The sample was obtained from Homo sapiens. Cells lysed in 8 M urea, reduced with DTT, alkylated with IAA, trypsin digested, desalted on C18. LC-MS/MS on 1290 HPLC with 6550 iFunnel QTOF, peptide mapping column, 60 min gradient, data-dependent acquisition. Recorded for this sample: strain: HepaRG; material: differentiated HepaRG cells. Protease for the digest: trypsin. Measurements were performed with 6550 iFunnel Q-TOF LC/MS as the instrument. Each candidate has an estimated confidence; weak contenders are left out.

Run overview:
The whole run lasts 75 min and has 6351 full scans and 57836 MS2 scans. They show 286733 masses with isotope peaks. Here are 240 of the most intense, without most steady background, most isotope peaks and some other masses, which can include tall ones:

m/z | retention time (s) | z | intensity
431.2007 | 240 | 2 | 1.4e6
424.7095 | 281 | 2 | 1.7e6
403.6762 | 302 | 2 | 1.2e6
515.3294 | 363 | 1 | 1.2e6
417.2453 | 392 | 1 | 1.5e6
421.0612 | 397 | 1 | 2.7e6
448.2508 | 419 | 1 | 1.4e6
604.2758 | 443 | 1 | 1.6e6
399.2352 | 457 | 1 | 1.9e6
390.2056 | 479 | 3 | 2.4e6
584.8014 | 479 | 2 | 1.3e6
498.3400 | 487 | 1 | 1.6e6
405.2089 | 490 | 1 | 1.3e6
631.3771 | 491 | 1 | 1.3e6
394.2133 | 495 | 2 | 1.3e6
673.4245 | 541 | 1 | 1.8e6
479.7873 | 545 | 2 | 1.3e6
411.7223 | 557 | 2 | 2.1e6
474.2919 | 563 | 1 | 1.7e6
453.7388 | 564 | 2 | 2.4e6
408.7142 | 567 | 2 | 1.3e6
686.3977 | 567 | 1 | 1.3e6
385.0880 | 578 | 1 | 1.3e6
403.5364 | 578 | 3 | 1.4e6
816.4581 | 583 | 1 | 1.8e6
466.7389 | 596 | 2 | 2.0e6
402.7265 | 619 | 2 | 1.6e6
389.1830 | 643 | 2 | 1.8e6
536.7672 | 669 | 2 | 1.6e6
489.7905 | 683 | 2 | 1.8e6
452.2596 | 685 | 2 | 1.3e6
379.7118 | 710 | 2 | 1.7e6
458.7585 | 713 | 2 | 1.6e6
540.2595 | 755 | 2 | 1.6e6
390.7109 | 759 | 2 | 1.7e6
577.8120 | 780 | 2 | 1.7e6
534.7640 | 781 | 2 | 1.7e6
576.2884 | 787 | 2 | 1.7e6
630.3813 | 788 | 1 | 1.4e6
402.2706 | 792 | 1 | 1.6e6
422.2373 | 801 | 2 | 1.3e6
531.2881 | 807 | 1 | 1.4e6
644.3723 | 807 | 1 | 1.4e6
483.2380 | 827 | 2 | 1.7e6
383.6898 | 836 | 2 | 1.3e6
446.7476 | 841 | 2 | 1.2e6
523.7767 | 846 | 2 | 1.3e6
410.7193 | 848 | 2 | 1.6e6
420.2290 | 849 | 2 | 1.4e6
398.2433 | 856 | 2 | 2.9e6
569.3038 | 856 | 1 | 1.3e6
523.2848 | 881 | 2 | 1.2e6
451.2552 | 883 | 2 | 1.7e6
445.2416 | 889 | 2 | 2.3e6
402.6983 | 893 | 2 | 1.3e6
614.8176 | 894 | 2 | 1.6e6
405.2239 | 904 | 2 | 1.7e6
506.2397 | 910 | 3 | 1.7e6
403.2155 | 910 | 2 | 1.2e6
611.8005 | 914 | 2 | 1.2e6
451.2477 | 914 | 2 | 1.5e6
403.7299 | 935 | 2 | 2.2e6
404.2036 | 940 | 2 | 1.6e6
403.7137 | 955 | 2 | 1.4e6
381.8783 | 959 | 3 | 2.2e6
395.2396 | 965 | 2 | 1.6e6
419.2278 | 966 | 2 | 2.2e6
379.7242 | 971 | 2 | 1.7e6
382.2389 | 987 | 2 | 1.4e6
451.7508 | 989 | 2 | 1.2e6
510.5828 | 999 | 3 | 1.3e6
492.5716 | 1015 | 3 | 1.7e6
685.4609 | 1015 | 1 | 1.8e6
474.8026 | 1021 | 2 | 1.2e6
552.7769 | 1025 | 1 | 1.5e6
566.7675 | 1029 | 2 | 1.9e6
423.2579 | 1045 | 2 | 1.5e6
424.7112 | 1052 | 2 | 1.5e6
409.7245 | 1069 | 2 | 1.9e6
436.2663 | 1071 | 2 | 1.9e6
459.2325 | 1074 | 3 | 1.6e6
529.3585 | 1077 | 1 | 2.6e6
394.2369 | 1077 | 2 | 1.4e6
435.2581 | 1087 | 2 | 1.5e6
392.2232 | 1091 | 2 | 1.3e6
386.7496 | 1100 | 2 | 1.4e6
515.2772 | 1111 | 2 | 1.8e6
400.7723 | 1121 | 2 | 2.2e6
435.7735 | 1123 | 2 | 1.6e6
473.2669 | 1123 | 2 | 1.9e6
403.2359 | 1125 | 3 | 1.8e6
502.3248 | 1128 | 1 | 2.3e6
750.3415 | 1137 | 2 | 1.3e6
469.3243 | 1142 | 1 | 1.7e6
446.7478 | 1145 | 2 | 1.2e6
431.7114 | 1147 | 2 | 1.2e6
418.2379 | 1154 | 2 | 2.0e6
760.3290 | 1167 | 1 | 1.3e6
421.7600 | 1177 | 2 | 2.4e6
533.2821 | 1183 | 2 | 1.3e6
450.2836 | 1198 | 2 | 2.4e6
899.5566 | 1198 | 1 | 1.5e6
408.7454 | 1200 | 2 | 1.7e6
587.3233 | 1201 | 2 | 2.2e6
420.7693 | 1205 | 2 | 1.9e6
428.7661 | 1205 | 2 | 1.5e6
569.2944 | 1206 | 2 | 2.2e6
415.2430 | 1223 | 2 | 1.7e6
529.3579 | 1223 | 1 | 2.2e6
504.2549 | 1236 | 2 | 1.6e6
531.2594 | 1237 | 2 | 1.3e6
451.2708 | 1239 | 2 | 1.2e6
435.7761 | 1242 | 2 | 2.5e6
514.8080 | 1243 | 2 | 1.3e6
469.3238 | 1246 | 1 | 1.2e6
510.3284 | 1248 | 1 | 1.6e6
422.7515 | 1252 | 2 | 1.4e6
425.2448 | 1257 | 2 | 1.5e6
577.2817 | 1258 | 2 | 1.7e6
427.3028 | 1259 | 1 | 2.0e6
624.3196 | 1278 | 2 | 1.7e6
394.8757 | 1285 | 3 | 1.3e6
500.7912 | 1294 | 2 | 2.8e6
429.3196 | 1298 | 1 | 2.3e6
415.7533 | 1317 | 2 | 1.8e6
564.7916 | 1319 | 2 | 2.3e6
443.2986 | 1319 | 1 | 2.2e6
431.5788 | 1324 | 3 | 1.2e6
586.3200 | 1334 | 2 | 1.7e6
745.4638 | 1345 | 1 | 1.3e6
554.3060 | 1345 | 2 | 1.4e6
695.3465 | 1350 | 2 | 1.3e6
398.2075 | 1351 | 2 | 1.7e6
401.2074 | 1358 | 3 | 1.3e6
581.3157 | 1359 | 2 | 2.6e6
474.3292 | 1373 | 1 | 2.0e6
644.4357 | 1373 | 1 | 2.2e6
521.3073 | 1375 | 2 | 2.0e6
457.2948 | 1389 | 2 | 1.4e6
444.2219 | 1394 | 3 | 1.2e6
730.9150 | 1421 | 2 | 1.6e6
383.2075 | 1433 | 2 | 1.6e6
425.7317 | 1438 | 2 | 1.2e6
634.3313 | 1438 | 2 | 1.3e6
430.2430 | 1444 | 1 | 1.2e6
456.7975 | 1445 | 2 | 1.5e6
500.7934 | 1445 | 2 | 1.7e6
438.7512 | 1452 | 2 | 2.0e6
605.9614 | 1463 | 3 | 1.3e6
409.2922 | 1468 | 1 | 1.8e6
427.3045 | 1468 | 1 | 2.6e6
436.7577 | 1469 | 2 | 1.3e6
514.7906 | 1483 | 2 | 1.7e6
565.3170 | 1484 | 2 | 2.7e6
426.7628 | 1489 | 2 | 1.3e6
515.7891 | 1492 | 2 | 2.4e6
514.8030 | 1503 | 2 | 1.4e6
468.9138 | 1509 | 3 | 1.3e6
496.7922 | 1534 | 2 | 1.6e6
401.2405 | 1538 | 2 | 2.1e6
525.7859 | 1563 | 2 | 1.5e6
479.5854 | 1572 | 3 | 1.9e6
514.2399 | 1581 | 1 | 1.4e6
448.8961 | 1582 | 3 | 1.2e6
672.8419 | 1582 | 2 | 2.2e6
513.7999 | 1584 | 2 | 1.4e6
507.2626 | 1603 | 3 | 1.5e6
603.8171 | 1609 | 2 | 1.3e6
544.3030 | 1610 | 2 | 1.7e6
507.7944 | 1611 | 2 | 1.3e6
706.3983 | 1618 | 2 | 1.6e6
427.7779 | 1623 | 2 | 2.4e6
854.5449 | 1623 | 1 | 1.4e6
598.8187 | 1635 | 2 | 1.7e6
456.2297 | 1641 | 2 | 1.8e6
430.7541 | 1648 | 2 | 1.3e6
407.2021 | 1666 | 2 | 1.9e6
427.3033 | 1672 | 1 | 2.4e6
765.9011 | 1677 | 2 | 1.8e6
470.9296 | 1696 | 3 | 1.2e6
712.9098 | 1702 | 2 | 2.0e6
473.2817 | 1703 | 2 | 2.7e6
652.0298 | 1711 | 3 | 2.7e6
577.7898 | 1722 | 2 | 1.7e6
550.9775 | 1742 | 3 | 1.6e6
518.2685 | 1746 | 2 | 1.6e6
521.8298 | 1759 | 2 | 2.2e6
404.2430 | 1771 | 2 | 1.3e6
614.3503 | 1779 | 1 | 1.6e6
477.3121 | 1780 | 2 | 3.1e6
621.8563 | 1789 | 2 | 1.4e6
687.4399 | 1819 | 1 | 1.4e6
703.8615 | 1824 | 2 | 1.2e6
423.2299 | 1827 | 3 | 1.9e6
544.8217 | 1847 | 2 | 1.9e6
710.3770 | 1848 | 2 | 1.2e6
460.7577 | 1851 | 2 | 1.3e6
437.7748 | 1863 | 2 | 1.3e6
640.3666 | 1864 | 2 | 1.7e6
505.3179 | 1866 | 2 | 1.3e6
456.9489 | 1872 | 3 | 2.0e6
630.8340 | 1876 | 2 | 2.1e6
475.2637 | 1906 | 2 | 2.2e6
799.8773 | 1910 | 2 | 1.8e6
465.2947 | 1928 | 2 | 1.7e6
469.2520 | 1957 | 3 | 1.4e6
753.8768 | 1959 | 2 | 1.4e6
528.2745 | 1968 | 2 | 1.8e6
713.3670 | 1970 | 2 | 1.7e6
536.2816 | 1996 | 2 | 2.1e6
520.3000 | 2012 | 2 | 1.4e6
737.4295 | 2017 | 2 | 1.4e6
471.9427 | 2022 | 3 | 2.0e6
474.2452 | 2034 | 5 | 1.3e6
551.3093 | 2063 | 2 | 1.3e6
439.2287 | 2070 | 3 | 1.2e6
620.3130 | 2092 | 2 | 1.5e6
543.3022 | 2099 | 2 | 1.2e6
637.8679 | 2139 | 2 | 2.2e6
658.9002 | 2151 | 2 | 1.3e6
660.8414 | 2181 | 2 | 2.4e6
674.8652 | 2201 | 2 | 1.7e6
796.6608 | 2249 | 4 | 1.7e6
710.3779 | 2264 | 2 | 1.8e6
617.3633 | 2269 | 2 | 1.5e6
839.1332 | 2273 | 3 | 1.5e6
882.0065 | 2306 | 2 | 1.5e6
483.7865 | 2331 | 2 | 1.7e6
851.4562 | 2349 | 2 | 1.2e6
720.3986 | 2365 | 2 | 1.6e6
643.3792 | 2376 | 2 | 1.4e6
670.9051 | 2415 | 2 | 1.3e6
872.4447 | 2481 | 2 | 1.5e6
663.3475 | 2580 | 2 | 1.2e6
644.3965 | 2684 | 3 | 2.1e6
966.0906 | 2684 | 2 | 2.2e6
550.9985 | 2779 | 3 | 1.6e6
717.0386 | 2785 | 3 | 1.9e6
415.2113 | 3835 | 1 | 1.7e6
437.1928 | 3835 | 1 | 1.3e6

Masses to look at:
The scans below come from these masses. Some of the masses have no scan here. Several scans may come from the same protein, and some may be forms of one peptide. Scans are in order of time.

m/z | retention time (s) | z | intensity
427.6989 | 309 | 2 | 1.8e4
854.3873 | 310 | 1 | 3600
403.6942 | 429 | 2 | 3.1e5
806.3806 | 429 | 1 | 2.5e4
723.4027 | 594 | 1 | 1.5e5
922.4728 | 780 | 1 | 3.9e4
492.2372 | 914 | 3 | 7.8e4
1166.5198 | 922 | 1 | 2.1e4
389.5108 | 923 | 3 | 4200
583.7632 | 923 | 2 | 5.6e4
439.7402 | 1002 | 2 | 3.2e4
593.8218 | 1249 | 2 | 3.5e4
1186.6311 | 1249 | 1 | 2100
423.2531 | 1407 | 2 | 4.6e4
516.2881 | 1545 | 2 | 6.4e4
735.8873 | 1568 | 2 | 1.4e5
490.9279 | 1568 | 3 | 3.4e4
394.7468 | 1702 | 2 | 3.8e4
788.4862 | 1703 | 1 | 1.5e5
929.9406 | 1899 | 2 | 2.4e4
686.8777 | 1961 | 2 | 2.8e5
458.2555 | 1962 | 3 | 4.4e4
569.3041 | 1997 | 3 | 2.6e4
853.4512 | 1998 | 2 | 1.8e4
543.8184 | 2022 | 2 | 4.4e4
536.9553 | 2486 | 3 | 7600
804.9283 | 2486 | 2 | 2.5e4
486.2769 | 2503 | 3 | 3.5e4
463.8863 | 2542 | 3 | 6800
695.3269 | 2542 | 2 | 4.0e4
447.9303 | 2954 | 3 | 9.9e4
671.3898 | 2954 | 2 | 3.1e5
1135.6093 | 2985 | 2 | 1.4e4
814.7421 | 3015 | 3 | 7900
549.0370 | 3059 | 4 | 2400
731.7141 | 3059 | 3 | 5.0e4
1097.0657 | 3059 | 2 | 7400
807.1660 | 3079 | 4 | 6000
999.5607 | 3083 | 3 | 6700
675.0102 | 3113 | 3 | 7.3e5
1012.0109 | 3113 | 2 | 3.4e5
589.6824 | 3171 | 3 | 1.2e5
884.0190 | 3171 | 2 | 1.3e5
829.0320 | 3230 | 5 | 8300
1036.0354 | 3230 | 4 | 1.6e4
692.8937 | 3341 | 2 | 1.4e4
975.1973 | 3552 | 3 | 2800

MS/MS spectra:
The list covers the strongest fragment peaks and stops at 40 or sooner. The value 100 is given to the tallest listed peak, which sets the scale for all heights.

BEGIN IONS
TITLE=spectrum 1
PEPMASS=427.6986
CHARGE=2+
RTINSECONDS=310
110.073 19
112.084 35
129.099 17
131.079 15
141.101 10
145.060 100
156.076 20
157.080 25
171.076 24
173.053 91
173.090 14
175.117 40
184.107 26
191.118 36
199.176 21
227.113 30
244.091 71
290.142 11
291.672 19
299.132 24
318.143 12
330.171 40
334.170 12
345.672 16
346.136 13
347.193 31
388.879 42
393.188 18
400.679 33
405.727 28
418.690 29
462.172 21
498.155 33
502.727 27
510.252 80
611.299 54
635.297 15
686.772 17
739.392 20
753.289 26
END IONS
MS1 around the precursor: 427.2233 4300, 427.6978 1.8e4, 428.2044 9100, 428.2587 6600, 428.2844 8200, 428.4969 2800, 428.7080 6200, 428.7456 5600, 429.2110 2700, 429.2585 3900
Top hit: N[+0.9840]GATYEAK
Probability: 95%
Lower-ranked matches: none in contention
Peak labels: {"347.193": "y3", "510.252": "y4", "611.299": "y5", "173.053": "b2", "244.091": "b3", "145.060": "a2", "418.690": "precursor-18(2+)", "173.090": "AT internal"}

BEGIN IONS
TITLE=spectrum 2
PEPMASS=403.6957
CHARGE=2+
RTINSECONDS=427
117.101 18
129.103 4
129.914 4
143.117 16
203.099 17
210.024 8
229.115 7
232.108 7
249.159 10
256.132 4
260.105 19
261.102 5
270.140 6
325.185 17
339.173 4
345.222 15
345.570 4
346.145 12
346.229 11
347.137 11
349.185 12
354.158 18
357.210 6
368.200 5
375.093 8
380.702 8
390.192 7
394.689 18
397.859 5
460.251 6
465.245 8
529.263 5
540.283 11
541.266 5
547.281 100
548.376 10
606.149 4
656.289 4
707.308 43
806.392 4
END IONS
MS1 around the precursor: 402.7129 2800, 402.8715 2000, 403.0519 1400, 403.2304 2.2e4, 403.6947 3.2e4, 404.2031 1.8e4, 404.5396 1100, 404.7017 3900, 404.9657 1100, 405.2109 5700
Top hit: VC[+57.0215]SDIGR
Probability: 99%
Lower-ranked matches: none in contention
Peak labels: {"345.222": "y3", "460.251": "y4", "547.281": "y5", "707.308": "y6", "354.158": "y6(2+)", "260.105": "b2", "347.137": "b3", "529.263": "y5-18", "232.108": "a2", "394.689": "precursor-18(2+)", "229.115": "DI internal"}

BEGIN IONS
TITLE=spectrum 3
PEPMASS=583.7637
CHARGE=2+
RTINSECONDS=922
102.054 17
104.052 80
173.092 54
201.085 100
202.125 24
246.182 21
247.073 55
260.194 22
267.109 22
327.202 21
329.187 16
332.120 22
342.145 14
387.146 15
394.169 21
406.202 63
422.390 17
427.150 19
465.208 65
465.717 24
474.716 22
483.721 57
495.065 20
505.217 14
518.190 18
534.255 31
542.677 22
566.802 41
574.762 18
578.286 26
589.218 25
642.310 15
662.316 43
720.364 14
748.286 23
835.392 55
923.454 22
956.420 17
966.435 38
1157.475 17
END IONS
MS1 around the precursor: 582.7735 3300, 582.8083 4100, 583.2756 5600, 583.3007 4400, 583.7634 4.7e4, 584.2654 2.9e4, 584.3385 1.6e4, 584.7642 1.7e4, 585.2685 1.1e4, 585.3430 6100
Top hit: AEMDAAIASC[+57.0215]K
Probability: 99%
Lower-ranked matches: none in contention
Peak labels: {"394.169": "y3", "465.208": "y4", "578.286": "y5", "720.364": "y7", "835.392": "y8", "966.435": "y9", "483.721": "y9(2+)", "201.085": "b2", "332.120": "b3", "518.190": "b5", "589.218": "b6", "474.716": "y9-18(2+)", "173.092": "a2", "574.762": "precursor-18(2+)", "247.073": "MD internal", "327.202": "AAIA internal", "102.054": "imm E", "104.052": "imm M"}

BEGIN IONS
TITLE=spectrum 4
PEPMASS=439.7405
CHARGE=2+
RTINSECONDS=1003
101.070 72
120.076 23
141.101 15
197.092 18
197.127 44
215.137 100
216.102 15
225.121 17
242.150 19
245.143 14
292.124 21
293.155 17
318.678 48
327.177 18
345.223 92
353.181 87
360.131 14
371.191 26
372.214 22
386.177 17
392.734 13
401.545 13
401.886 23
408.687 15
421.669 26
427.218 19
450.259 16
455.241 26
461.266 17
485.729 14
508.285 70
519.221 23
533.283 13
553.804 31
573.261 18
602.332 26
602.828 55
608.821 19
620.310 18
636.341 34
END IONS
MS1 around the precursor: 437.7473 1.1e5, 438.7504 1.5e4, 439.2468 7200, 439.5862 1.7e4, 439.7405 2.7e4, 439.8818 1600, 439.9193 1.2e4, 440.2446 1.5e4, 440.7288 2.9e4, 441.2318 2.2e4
Top hit: EIQYGIR
Probability: 80%
Lower-ranked matches: none in contention
Peak labels: {"345.223": "y3", "508.285": "y4", "636.341": "y5", "318.678": "y5(2+)", "371.191": "b3", "225.121": "b2-18", "353.181": "b3-18", "573.261": "b5-18", "215.137": "a2", "242.150": "IQ internal", "101.070": "imm Q"}

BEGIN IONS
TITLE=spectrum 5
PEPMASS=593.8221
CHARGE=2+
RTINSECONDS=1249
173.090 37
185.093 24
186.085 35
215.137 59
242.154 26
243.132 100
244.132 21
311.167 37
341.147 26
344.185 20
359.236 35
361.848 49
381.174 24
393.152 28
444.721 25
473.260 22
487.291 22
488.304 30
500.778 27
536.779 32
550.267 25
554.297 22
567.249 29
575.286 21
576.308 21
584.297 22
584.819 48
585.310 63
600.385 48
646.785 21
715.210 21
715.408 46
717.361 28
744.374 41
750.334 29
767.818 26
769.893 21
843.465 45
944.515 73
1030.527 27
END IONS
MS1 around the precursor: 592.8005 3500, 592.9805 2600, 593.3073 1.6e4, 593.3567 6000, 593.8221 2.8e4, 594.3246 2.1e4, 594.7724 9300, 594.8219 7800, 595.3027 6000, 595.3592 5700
Top hit: IETQDIQALR
Probability: 99%
Lower-ranked matches: none in contention
Peak labels: {"359.236": "y3", "487.291": "y4", "600.385": "y5", "715.408": "y6", "843.465": "y7", "944.515": "y8", "243.132": "b2", "344.185": "b3", "215.137": "a2", "584.819": "precursor-18(2+)", "585.310": "precursor-17(2+)"}

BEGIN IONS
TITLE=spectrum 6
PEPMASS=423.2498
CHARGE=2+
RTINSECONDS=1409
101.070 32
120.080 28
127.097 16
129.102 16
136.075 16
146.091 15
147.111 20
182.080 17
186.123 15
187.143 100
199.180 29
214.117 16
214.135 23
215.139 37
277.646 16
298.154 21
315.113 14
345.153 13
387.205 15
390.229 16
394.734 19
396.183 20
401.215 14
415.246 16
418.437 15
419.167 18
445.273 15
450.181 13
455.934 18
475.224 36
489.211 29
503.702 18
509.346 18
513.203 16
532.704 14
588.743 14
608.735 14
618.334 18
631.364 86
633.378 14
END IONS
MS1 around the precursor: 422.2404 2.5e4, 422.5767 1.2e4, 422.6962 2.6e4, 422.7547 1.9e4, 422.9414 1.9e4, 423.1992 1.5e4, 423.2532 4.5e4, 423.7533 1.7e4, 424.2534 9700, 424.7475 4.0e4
Top hit: TIWIANK
Probability: 75%
Lower-ranked matches: none in contention
Peak labels: {"147.111": "y1", "445.273": "y4", "631.364": "y5", "215.139": "b2", "401.215": "b3", "129.102": "y1-18", "187.143": "a2"}

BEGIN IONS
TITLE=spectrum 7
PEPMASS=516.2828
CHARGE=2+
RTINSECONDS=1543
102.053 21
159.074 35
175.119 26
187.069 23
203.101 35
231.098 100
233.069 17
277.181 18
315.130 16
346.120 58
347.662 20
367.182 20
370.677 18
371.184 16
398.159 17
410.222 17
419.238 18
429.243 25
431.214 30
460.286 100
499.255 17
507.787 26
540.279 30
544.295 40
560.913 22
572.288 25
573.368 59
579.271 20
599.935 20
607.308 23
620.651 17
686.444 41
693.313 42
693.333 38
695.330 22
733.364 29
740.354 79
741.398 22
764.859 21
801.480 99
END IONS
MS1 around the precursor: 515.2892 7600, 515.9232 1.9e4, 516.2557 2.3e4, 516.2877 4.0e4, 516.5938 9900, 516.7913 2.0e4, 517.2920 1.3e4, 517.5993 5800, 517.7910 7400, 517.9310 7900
Top hit: ETDKRLNR
Probability: 75%
Lower-ranked matches: none in contention
Peak labels: {"175.119": "y1", "686.444": "y5", "801.480": "y6", "231.098": "b2", "346.120": "b3", "102.053": "a1", "203.101": "a2"}

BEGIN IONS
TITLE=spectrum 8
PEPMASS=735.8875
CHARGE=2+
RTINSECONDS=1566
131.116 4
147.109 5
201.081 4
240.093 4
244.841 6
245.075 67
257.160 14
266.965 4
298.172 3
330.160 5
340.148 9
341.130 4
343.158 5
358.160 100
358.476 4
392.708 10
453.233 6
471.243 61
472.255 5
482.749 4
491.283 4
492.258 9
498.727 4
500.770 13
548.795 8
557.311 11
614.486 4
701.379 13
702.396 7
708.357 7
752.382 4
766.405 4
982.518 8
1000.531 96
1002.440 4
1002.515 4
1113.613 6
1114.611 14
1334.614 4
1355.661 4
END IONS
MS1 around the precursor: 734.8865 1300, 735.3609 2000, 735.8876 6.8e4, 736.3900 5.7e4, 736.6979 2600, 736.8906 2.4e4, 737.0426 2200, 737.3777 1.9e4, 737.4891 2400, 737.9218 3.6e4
Top hit: DEILPTTPISEQK
Probability: 90%
Lower-ranked matches: none in contention
Peak labels: {"701.379": "y6", "1000.531": "y9", "500.770": "y9(2+)", "1113.613": "y10", "557.311": "y10(2+)", "245.075": "b2", "358.160": "b3", "471.243": "b4", "257.160": "y2-18", "392.708": "y7-18(2+)", "982.518": "y9-18", "492.258": "y9-17(2+)", "548.795": "y10-17(2+)", "340.148": "b3-18", "453.233": "b4-18", "752.382": "b7-18"}

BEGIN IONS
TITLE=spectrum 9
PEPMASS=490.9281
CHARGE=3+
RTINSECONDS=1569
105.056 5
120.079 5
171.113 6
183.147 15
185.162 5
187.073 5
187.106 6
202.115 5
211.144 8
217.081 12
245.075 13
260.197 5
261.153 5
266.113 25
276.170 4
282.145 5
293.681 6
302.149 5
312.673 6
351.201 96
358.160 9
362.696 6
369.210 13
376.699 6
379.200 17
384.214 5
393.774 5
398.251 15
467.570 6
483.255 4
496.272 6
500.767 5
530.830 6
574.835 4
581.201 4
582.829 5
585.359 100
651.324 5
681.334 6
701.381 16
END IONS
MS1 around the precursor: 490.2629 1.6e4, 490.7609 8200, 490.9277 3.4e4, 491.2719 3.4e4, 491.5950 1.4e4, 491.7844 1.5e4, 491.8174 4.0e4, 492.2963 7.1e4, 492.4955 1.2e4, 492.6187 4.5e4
The same neutral mass as scan 8, in a different charge state and at about the same time. Shared peaks include scan 8's b2, b3, y6 and y9(2+).
Top hit: DEILPTTPISEQK
Probability: 90%
Lower-ranked matches: none in contention
Peak labels: {"701.381": "y6", "500.767": "y9(2+)", "245.075": "b2", "358.160": "b3", "217.081": "a2"}

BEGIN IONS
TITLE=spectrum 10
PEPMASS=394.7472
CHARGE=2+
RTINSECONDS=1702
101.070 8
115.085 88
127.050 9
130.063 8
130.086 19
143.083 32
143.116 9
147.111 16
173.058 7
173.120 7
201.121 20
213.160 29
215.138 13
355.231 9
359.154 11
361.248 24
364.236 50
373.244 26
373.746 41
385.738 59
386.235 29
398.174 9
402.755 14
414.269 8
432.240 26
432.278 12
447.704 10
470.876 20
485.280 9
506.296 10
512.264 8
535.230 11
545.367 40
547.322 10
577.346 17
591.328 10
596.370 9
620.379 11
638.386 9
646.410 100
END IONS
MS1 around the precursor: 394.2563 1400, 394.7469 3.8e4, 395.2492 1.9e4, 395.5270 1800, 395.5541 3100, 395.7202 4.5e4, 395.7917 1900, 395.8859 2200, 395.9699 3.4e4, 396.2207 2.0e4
Top hit: [+43.0058]-VTLATLK
Probability: 85%
Lower-ranked matches: none in contention
Peak labels: {"147.111": "y1", "361.248": "y3", "432.278": "y4", "545.367": "y5", "646.410": "y6", "143.083": "b1", "130.086": "y1-17", "414.269": "y4-18", "115.085": "a1", "385.738": "precursor-18(2+)", "386.235": "precursor-17(2+)", "215.138": "TL internal"}

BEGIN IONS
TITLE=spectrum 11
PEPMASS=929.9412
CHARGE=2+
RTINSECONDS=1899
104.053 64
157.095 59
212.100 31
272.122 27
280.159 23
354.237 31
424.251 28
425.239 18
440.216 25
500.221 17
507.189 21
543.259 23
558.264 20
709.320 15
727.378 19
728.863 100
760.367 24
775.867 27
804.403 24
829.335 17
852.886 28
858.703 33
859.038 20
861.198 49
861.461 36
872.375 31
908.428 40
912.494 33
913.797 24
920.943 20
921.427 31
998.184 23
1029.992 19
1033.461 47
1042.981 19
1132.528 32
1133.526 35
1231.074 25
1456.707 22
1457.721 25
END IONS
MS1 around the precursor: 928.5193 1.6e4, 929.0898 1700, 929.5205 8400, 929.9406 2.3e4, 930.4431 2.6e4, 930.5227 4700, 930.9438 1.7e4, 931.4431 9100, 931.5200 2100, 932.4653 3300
Top hit: [+43.0058]-IMDPNIVGSEHYDVAR
Probability: 35%
Lower-ranked matches: none in contention
Peak labels: {"760.367": "y6", "1033.461": "y9", "1132.528": "y10", "1456.707": "y13", "728.863": "y13(2+)", "157.095": "b1", "872.375": "y7-17", "921.427": "precursor-17(2+)", "424.251": "PNIV internal", "104.053": "imm M", "1133.526": "y10 isotope", "1457.721": "y13 isotope"}

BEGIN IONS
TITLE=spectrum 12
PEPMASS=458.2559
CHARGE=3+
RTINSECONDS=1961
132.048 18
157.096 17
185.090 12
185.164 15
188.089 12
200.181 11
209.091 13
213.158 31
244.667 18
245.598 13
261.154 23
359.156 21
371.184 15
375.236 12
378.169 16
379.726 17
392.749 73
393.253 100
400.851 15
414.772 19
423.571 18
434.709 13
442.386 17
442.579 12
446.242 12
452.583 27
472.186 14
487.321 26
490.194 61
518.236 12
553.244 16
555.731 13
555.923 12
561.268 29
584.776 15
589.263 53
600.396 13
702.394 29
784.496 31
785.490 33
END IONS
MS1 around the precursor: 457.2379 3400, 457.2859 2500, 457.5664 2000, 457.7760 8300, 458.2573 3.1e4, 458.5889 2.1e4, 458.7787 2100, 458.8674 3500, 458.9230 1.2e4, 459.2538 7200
Top hit: SPSSMVPSILINK
Probability: 99%
Lower-ranked matches: none in contention
Peak labels: {"261.154": "y2", "487.321": "y4", "784.496": "y7", "392.749": "y7(2+)", "185.090": "b2", "359.156": "b4", "490.194": "b5", "589.263": "b6", "472.186": "b5-18", "157.096": "a2", "561.268": "a6", "452.583": "precursor-17(3+)"}

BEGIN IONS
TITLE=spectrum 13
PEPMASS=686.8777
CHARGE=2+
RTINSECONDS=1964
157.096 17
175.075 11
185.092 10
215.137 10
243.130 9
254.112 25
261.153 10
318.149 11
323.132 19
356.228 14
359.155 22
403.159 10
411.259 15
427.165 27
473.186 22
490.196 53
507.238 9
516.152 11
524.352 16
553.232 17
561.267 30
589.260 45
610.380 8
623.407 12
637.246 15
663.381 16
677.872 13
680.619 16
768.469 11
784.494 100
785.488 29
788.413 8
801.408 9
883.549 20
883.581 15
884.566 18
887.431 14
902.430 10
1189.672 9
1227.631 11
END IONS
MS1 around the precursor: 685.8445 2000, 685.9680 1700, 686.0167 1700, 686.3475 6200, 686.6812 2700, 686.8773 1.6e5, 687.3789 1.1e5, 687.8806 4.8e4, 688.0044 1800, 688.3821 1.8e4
Same neutral mass as scan 12, in a different charge state and at about the same time. Recurring here: that scan's b2, b4, b5, b6, y2 and y7.
Top hit: SPSSMVPSILINK
Probability: 90%
Lower-ranked matches: none in contention
Peak labels: {"261.153": "y2", "784.494": "y7", "883.549": "y8", "185.092": "b2", "359.155": "b4", "490.196": "b5", "589.260": "b6", "356.228": "y3-18", "254.112": "b3-18", "157.096": "a2", "561.267": "a6", "677.872": "precursor-18(2+)", "318.149": "SMV internal", "411.259": "PSIL internal"}

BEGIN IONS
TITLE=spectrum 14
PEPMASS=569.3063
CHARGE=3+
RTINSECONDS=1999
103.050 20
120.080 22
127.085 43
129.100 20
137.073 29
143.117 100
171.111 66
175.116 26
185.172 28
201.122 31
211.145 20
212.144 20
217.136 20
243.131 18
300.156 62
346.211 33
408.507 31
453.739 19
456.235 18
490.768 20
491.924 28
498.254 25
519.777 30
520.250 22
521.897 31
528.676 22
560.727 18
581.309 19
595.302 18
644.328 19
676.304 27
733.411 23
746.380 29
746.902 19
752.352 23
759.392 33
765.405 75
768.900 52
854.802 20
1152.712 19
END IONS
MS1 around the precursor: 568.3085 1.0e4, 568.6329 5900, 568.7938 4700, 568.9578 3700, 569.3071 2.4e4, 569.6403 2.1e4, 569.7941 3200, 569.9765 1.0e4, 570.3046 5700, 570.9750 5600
Top hit: AVELAANTK[+43.0058]GIC[+57.0215]FIR
Probability: 35%
Lower-ranked matches: none in contention
Peak labels: {"175.116": "y1", "595.302": "y4", "765.405": "y6", "171.111": "b2", "300.156": "b3", "759.392": "y13-18(2+)", "490.768": "b10-18(2+)", "143.117": "a2", "120.080": "imm F"}

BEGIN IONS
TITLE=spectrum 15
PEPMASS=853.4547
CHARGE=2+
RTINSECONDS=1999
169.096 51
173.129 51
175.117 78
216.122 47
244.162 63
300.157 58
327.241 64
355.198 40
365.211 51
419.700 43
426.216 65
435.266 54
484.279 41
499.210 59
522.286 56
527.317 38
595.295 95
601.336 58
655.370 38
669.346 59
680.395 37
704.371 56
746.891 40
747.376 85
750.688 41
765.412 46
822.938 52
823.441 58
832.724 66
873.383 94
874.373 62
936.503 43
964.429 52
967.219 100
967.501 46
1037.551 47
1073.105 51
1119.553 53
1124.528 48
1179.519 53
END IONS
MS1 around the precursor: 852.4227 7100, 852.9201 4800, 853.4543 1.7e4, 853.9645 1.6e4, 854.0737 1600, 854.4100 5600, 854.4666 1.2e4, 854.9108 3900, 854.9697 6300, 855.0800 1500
Top hit: AVELAANTK[+43.0058]GIC[+57.0215]FIR
Probability: 90%
Lower-ranked matches: none in contention
Peak labels: {"175.117": "y1", "435.266": "y3", "595.295": "y4", "765.412": "y6", "936.503": "y7", "1037.551": "y8", "300.157": "b3", "484.279": "b5", "669.346": "b7"}

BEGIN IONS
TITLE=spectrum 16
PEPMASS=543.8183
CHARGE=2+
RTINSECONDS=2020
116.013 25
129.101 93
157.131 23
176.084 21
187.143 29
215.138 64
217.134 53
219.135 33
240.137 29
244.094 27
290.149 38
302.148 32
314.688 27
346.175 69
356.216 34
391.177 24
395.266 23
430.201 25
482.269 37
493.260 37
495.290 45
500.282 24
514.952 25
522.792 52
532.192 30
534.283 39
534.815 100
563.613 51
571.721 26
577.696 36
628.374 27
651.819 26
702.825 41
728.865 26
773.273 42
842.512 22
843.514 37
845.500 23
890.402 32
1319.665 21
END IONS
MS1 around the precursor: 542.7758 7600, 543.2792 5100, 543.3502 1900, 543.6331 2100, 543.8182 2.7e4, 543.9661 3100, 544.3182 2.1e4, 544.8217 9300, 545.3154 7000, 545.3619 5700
Top hit: PFTIKPLDR
Probability: 99%
Lower-ranked matches: none in contention
Peak labels: {"290.149": "y2", "500.282": "y4", "628.374": "y5", "314.688": "y5(2+)", "842.512": "y7", "495.290": "y8(2+)", "346.175": "b3", "482.269": "y4-18", "217.134": "a2", "534.815": "precursor-18(2+)"}

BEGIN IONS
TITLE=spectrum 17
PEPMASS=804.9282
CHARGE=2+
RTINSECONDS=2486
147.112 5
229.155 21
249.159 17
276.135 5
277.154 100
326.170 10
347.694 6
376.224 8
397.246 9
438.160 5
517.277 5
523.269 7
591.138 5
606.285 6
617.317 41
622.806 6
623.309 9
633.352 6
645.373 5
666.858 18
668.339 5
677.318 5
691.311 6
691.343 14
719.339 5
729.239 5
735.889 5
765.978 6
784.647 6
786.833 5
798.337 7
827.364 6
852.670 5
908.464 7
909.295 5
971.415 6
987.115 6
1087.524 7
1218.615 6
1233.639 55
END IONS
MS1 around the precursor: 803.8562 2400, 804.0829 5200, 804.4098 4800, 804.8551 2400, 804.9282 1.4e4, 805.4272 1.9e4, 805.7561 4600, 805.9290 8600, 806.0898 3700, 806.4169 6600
Top hit: YLVPDLVQEYIEK
Probability: 90%
Lower-ranked matches: none in contention
Peak labels: {"147.112": "y1", "908.464": "y7", "1233.639": "y10", "617.317": "y10(2+)", "666.858": "y11(2+)", "277.154": "b2", "376.224": "b3", "249.159": "a2", "326.170": "PDL internal"}

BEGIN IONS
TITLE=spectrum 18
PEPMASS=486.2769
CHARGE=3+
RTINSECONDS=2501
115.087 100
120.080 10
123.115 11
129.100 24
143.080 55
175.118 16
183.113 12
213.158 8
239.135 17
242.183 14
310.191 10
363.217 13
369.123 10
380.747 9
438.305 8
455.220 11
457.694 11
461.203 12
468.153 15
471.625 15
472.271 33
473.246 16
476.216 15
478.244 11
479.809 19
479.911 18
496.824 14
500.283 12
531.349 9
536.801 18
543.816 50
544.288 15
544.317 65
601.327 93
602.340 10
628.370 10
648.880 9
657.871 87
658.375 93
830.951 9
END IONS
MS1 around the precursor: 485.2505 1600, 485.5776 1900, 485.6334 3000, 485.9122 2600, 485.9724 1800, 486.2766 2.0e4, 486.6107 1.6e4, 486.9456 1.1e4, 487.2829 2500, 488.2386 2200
Top hit: [+43.0058]-VLDPFTIKPLDR
Probability: 80%
Lower-ranked matches: none in contention
Peak labels: {"175.118": "y1", "500.283": "y4", "628.370": "y5", "543.816": "y9(2+)", "601.327": "y10(2+)", "657.871": "y11(2+)", "143.080": "b1", "115.087": "a1", "242.183": "IK internal", "461.203": "DPFT internal", "120.080": "imm F", "544.317": "y9(2+) isotope", "658.375": "y11(2+) isotope"}

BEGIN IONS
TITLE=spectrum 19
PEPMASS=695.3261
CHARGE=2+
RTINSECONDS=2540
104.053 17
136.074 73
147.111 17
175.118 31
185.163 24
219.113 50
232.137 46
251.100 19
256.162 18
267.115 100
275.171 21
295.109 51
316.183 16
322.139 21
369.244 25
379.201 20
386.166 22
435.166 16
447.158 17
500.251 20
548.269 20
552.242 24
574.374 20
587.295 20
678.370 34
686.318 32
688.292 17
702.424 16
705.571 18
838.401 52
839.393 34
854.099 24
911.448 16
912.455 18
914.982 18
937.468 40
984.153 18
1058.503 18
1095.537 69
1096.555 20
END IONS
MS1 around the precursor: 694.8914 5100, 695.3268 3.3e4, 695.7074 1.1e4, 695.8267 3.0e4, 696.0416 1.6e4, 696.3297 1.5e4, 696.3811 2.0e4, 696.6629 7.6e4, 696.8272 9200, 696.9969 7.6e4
Top hit: YMSAVC[+57.0215]WLFGR
Probability: 99%
Lower-ranked matches: none in contention
Peak labels: {"175.118": "y1", "232.137": "y2", "379.201": "y3", "678.370": "y5", "838.401": "y6", "937.468": "y7", "1095.537": "y9", "548.269": "y9(2+)", "295.109": "b2", "552.242": "b5", "435.166": "b4-18", "267.115": "a2", "686.318": "precursor-18(2+)", "104.053": "imm M", "136.074": "imm Y"}

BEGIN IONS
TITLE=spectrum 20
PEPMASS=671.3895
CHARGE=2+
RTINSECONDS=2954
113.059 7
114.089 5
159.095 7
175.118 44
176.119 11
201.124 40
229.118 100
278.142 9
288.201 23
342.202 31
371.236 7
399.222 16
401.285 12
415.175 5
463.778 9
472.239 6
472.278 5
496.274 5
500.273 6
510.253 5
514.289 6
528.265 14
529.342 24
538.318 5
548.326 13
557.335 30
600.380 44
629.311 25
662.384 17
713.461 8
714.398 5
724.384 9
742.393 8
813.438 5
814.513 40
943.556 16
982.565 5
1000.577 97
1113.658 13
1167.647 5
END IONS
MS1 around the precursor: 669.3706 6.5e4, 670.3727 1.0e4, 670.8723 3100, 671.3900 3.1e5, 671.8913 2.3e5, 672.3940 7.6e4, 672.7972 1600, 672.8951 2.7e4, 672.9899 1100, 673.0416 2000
Top hit: DLLGETLAQLIR
Probability: 99%
Lower-ranked matches: none in contention
Peak labels: {"175.118": "y1", "288.201": "y2", "401.285": "y3", "529.342": "y4", "600.380": "y5", "713.461": "y6", "814.513": "y7", "943.556": "y8", "472.278": "y8(2+)", "1000.577": "y9", "1113.658": "y10", "557.335": "y10(2+)", "229.118": "b2", "342.202": "b3", "399.222": "b4", "528.265": "b5", "629.311": "b6", "742.393": "b7", "813.438": "b8", "1167.647": "b11", "982.565": "y9-18", "548.326": "y10-18(2+)", "510.253": "b5-18", "724.384": "b7-18", "201.124": "a2", "500.273": "a5", "714.398": "a7", "662.384": "precursor-18(2+)"}

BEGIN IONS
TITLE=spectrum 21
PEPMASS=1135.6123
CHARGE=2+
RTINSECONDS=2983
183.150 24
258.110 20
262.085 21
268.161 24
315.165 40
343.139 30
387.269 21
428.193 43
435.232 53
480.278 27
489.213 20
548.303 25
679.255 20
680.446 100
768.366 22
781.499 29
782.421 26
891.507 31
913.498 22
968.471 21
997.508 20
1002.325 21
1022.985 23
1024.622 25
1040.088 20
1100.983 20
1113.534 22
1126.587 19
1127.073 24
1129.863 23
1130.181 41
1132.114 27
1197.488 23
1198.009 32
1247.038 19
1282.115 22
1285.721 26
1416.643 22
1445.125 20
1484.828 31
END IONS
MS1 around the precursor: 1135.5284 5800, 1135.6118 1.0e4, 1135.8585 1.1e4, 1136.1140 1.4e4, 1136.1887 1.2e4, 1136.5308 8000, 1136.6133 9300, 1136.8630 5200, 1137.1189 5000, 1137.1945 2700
Top hit: [+43.0058]-MSVQPTVSLGGFEITPPVVLR
Probability: 35%
Lower-ranked matches: none in contention
Peak labels: {"387.269": "y3", "680.446": "y6", "781.499": "y7", "1484.828": "y14", "891.507": "y17(2+)", "262.085": "b2", "489.213": "b4", "1040.088": "y20-17(2+)", "343.139": "b3-18", "768.366": "b7-18", "968.471": "b9-18", "1126.587": "precursor-18(2+)", "315.165": "SVQ internal"}

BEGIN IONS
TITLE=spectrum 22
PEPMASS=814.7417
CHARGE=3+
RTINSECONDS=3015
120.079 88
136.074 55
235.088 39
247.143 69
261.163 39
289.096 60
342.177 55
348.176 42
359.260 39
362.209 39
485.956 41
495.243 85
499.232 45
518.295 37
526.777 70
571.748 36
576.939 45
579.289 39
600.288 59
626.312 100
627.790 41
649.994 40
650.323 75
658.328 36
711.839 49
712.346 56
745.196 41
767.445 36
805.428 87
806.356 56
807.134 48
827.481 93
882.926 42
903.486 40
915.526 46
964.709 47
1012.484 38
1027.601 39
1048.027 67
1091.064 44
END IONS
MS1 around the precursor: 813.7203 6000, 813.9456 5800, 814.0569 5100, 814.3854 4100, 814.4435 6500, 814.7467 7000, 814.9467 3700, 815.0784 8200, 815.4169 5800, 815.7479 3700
Top hit: QC[+57.0215]PLYHPSSALPAPPFIAFITD
Probability: 75%
Lower-ranked matches: none in contention
Peak labels: {"235.088": "y2", "348.176": "y3", "495.243": "y4", "289.096": "b2", "499.232": "b4", "627.790": "b11(2+)", "711.839": "b13(2+)", "1048.027": "b19(2+)", "342.177": "PPF internal", "362.209": "FIT internal", "120.079": "imm F", "136.074": "imm Y", "712.346": "b13(2+) isotope"}

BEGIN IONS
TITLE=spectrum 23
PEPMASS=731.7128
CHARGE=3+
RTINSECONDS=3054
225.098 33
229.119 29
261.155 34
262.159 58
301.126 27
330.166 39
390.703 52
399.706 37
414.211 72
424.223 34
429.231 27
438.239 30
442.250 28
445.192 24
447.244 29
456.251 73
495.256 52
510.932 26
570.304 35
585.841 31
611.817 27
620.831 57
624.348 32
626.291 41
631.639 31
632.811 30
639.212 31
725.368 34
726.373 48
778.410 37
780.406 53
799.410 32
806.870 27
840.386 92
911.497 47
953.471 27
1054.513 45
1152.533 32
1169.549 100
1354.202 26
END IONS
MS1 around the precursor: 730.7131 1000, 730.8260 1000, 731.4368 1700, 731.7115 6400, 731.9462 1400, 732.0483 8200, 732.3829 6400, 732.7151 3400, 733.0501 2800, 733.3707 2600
Top hit: HYLPLSSILDTLDVMAYNK
Probability: 99%
Lower-ranked matches: none in contention
Peak labels: {"261.155": "y2", "424.223": "y3", "495.256": "y4", "626.291": "y5", "725.368": "y6", "840.386": "y7", "953.471": "y8", "1054.513": "y9", "1169.549": "y10", "301.126": "b2", "414.211": "b3", "624.348": "b5", "399.706": "b7(2+)", "911.497": "b8", "456.251": "b8(2+)", "570.304": "b10(2+)", "620.831": "b11(2+)", "1152.533": "y10-17", "632.811": "y11-18(2+)", "780.406": "b7-18", "390.703": "b7-18(2+)", "447.244": "b8-18(2+)", "611.817": "b11-18(2+)", "229.119": "LD internal", "330.166": "LDT internal", "429.231": "SILD internal", "445.192": "DTLD internal"}

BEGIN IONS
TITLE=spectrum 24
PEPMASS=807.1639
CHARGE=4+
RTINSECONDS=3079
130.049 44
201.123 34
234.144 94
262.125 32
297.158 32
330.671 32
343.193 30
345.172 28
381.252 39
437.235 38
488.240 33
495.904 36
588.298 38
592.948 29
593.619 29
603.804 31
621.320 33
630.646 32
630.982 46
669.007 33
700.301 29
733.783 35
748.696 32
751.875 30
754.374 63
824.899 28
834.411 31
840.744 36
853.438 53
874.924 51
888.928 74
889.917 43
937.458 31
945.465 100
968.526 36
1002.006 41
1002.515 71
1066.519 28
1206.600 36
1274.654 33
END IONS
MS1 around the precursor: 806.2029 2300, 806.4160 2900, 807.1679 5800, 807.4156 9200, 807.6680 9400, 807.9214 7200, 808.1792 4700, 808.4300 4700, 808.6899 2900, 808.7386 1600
Top hit: ESWHGKPLPK[+43.0058]NMAEQIIQEIYSQIQSK
Probability: 20%
Lower-ranked matches: ESWHGK[+43.0058]PLPKNMAEQIIQEIYSQIQSK (prob. 10%); [+43.0058]-ESWHGKPLPKNMAEQIIQEIYSQIQSK (prob. 5%)
Positional isomers that this scan does not fully resolve.
Peak labels, assuming the first: {"234.144": "y2", "853.438": "y7", "824.899": "b14(2+)", "888.928": "b15(2+)", "592.948": "b15(3+)", "945.465": "b16(2+)", "630.646": "b16(3+)", "1002.006": "b17(2+)", "345.172": "y3-17", "1206.600": "y10-17", "603.804": "y10-17(2+)", "630.982": "b16(3+) isotope", "1002.515": "b17(2+) isotope"}

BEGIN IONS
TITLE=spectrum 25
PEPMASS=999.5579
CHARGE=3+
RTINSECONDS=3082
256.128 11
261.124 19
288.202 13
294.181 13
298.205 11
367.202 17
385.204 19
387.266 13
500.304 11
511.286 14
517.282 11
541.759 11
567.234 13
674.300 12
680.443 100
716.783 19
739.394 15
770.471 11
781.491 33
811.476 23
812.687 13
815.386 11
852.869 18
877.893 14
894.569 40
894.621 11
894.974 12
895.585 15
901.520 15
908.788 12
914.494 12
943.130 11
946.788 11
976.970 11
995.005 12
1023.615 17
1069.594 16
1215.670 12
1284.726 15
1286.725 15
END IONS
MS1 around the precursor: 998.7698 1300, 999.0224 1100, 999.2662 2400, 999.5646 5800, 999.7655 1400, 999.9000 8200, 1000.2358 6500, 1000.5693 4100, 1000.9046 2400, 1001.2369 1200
Top hit: VTLATLK[+43.0058]MSVQPTVSLGGFEITPPVVLR
Probability: 15%
Lower-ranked matches: [+43.0058]-VTLATLKMSVQPTVSLGGFEITPPVVLR (prob. 15%)
Positional isomers that this scan does not fully resolve.
Peak labels, assuming the first: {"288.202": "y2", "387.266": "y3", "680.443": "y6", "781.491": "y7", "894.569": "y8", "1023.615": "y9", "1284.726": "y12", "770.471": "b7", "901.520": "b8", "1215.670": "b11", "1069.594": "b10-18", "294.181": "PPV internal", "385.204": "PTVS internal", "517.282": "TLK[+43.0058]M internal"}

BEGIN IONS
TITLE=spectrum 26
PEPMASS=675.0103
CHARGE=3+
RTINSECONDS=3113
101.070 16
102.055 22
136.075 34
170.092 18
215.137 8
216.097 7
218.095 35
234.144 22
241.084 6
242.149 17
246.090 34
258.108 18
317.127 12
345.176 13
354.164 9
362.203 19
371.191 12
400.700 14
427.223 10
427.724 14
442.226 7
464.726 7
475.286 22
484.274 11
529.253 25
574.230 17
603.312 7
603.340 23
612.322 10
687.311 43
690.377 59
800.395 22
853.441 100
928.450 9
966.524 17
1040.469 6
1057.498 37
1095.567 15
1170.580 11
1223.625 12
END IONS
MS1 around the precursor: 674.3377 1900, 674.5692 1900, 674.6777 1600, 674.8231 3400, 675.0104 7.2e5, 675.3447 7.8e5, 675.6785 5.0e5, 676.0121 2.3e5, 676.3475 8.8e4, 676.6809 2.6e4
Top hit: NMAEQIIQEIYSQIQSK
Probability: 99%
Lower-ranked matches: none in contention
Peak labels: {"234.144": "y2", "362.203": "y3", "475.286": "y4", "603.340": "y5", "690.377": "y6", "853.441": "y7", "427.223": "y7(2+)", "966.524": "y8", "1095.567": "y9", "1223.625": "y10", "246.090": "b2", "317.127": "b3", "574.230": "b5", "687.311": "b6", "800.395": "b7", "928.450": "b8", "1057.498": "b9", "1170.580": "b10", "345.176": "y3-17", "603.312": "y10-18(2+)", "1040.469": "b9-17", "218.095": "a2", "216.097": "SQ internal", "242.149": "QI internal", "258.108": "EQ internal", "371.191": "EQI internal", "442.226": "AEQI internal", "484.274": "EQII internal", "101.070": "imm Q", "102.055": "imm E", "136.075": "imm Y"}

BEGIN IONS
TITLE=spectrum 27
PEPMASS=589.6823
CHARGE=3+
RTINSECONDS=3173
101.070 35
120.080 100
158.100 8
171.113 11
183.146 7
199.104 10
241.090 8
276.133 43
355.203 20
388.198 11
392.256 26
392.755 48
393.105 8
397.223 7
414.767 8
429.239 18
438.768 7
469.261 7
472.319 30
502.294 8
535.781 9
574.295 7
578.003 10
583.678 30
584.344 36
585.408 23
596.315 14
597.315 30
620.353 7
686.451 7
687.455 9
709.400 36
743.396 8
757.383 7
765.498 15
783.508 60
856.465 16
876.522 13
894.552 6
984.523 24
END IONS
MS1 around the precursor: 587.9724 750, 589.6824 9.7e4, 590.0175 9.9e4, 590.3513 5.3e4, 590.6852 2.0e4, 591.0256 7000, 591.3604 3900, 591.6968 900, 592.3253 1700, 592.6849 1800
Top hit: LPWAQLFQPTIALLR
Probability: 99%
Lower-ranked matches: none in contention
Peak labels: {"472.319": "y4", "585.408": "y5", "686.451": "y6", "783.508": "y7", "392.256": "y7(2+)", "397.223": "b3", "596.315": "b5", "709.400": "b6", "856.465": "b7", "984.523": "b8", "765.498": "y7-18", "183.146": "a2", "583.678": "precursor-18(3+)", "276.133": "FQ internal", "101.070": "imm Q", "120.080": "imm F"}

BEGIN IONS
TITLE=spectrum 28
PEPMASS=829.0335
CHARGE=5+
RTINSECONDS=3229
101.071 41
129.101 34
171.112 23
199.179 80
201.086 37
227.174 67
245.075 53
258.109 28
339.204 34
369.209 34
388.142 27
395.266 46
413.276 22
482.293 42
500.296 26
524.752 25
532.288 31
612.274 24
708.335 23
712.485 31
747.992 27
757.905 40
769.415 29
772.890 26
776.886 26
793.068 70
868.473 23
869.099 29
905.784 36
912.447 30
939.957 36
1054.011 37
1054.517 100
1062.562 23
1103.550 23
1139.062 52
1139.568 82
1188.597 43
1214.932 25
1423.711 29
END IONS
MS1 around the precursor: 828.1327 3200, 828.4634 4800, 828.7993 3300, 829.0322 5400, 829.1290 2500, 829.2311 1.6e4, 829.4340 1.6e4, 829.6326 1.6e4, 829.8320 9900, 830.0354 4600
Top hit: ILSVSPIQAEQELEDLVAVDLQWSKPTSENLGHGYFK
Probability: 90%
Lower-ranked matches: none in contention
Peak labels: {"708.335": "y6", "939.957": "y16(2+)", "1054.011": "y18(2+)", "1103.550": "y19(2+)", "1139.062": "y20(2+)", "1188.597": "y21(2+)", "1423.711": "y25(2+)", "227.174": "b2", "413.276": "b4", "129.101": "y1-18", "395.266": "b4-18", "482.293": "b5-18", "199.179": "a2", "101.071": "imm Q", "1139.568": "y20(2+) isotope"}

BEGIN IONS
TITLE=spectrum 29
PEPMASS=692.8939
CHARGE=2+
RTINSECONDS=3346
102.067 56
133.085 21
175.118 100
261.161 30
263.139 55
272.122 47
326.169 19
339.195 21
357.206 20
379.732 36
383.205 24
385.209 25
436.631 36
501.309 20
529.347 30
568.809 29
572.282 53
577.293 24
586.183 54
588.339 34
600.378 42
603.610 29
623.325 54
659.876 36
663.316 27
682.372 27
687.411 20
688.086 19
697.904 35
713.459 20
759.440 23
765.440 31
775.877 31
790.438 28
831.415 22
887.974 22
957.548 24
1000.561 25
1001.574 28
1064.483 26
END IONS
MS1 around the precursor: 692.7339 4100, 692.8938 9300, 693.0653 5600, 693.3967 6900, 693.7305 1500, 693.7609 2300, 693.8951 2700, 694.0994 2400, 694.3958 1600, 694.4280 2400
Relative to scan 20, the neutral mass is about 43.01 Da heavier. Recurring here: that scan's y1, y4, y5, y6 and y9. Moved by the same mass: that scan's b2 to 272.122, b3 to 385.209.
Top hit: [+43.0058]-DLLGETLAQLIR
Probability: 80%
Lower-ranked matches: none in contention
Peak labels: {"175.118": "y1", "529.347": "y4", "600.378": "y5", "713.459": "y6", "1000.561": "y9", "272.122": "b2", "385.209": "b3", "357.206": "a3"}

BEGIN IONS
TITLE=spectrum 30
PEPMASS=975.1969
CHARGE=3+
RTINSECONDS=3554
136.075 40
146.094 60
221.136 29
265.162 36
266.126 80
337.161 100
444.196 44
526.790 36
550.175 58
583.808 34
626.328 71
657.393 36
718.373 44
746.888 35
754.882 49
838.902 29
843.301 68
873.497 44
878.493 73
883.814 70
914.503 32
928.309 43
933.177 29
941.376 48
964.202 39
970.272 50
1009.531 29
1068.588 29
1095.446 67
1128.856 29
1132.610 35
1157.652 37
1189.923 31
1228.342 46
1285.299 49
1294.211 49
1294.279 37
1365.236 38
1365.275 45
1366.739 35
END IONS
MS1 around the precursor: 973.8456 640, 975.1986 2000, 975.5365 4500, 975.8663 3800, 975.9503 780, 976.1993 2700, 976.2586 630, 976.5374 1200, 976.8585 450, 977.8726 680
Top hit: GHAAPILYAVWAEAGFLAEAELLNLRK
Probability: 60%
Lower-ranked matches: none in contention
Peak labels: {"1132.610": "y20(2+)", "1294.211": "y23(2+)", "1365.236": "y25(2+)", "266.126": "b3", "337.161": "b4", "1068.588": "y9-17", "657.393": "PILYAV internal", "136.075": "imm Y"}

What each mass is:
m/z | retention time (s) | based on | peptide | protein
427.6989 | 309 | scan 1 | N[+0.9840]GATYEAK | HTRA1
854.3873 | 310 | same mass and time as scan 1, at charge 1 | N[+0.9840]GATYEAK | HTRA1
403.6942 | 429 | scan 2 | VC[+57.0215]SDIGR | GGT5
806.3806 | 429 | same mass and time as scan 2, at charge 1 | VC[+57.0215]SDIGR | GGT5
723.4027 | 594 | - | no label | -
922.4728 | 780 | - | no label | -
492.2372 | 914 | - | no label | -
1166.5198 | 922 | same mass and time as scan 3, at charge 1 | AEMDAAIASC[+57.0215]K | ALDH6A1
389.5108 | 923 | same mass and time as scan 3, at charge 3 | AEMDAAIASC[+57.0215]K | ALDH6A1
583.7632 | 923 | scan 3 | AEMDAAIASC[+57.0215]K | ALDH6A1
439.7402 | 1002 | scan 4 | EIQYGIR (uncertain) | BCAT2, if the peptide is right
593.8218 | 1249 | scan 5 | IETQDIQALR | ME2
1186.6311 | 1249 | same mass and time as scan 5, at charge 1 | IETQDIQALR | ME2
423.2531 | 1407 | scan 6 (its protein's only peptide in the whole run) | TIWIANK (uncertain) | EGF, if the peptide is right (rests on one peptide)
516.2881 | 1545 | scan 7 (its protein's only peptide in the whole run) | ETDKRLNR (uncertain) | KMT5B, if the peptide is right (rests on one peptide)
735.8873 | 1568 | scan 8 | DEILPTTPISEQK | RPS3
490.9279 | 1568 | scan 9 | DEILPTTPISEQK | RPS3
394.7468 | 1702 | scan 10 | [+43.0058]-VTLATLK | NPM1
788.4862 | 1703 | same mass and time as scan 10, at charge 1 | [+43.0058]-VTLATLK | NPM1
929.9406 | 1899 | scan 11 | [+43.0058]-IMDPNIVGSEHYDVAR (only a guess) | ATP5F1B, if the peptide is right
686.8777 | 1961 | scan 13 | SPSSMVPSILINK | GGT5
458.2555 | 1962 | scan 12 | SPSSMVPSILINK | GGT5
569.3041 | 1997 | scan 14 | AVELAANTK[+43.0058]GIC[+57.0215]FIR (only a guess) | TKT, if the peptide is right
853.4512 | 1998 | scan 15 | AVELAANTK[+43.0058]GIC[+57.0215]FIR | TKT
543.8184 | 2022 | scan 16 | PFTIKPLDR | TKT
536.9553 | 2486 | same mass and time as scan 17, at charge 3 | YLVPDLVQEYIEK | NMNAT1
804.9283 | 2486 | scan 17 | YLVPDLVQEYIEK | NMNAT1
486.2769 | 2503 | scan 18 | [+43.0058]-VLDPFTIKPLDR (uncertain) | TKT, if the peptide is right
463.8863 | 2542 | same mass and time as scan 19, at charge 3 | YMSAVC[+57.0215]WLFGR | SIAE
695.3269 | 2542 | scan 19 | YMSAVC[+57.0215]WLFGR | SIAE
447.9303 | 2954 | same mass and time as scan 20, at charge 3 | DLLGETLAQLIR | GGT5
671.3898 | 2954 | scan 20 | DLLGETLAQLIR | GGT5
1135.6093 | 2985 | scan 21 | [+43.0058]-MSVQPTVSLGGFEITPPVVLR (only a guess) | NPM1, if the peptide is right
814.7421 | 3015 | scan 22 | QC[+57.0215]PLYHPSSALPAPPFIAFITD (uncertain) | SIAE, if the peptide is right
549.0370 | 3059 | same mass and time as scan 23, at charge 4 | HYLPLSSILDTLDVMAYNK | HEXA
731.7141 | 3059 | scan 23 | HYLPLSSILDTLDVMAYNK | HEXA
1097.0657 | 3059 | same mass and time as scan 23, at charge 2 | HYLPLSSILDTLDVMAYNK | HEXA
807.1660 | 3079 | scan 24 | ESWHGKPLPK[+43.0058]NMAEQIIQEIYSQIQSK (only a guess) | TKT, if the peptide is right
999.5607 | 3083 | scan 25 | VTLATLK[+43.0058]MSVQPTVSLGGFEITPPVVLR (only a guess) | NPM1, if the peptide is right
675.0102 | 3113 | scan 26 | NMAEQIIQEIYSQIQSK | TKT
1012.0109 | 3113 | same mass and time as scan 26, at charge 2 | NMAEQIIQEIYSQIQSK | TKT
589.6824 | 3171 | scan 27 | LPWAQLFQPTIALLR | GGT5
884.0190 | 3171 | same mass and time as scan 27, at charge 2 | LPWAQLFQPTIALLR | GGT5
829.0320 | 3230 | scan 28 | ILSVSPIQAEQELEDLVAVDLQWSKPTSENLGHGYFK | SIAE
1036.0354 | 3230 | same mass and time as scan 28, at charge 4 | ILSVSPIQAEQELEDLVAVDLQWSKPTSENLGHGYFK | SIAE
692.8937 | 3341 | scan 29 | [+43.0058]-DLLGETLAQLIR (uncertain) | GGT5, if the peptide is right
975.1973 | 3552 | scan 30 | GHAAPILYAVWAEAGFLAEAELLNLRK (uncertain) | TKT, if the peptide is right

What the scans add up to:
- Scans 2, 12, 13, 20 and 27: 4 peptides of Glutathione hydrolase 5 proenzyme (GGT5, P36269). These scans cover residues 52-58, 157-171, 351-362 and 467-479 of its 586 residues. Scan 29 may belong here too.
- Scans 15, 16 and 26: 3 peptides of Transketolase (TKT, P29401). These scans cover residues 265-281, 457-471 and 534-542 of its 623 residues. Scans 14, 18, 24 and 30 may belong here too.
- Scans 19 and 28: 2 peptides of Sialate O-acetylesterase (SIAE, Q9HAT2). These scans cover residues 154-201 of its 523 residues. Scan 22 may belong here too.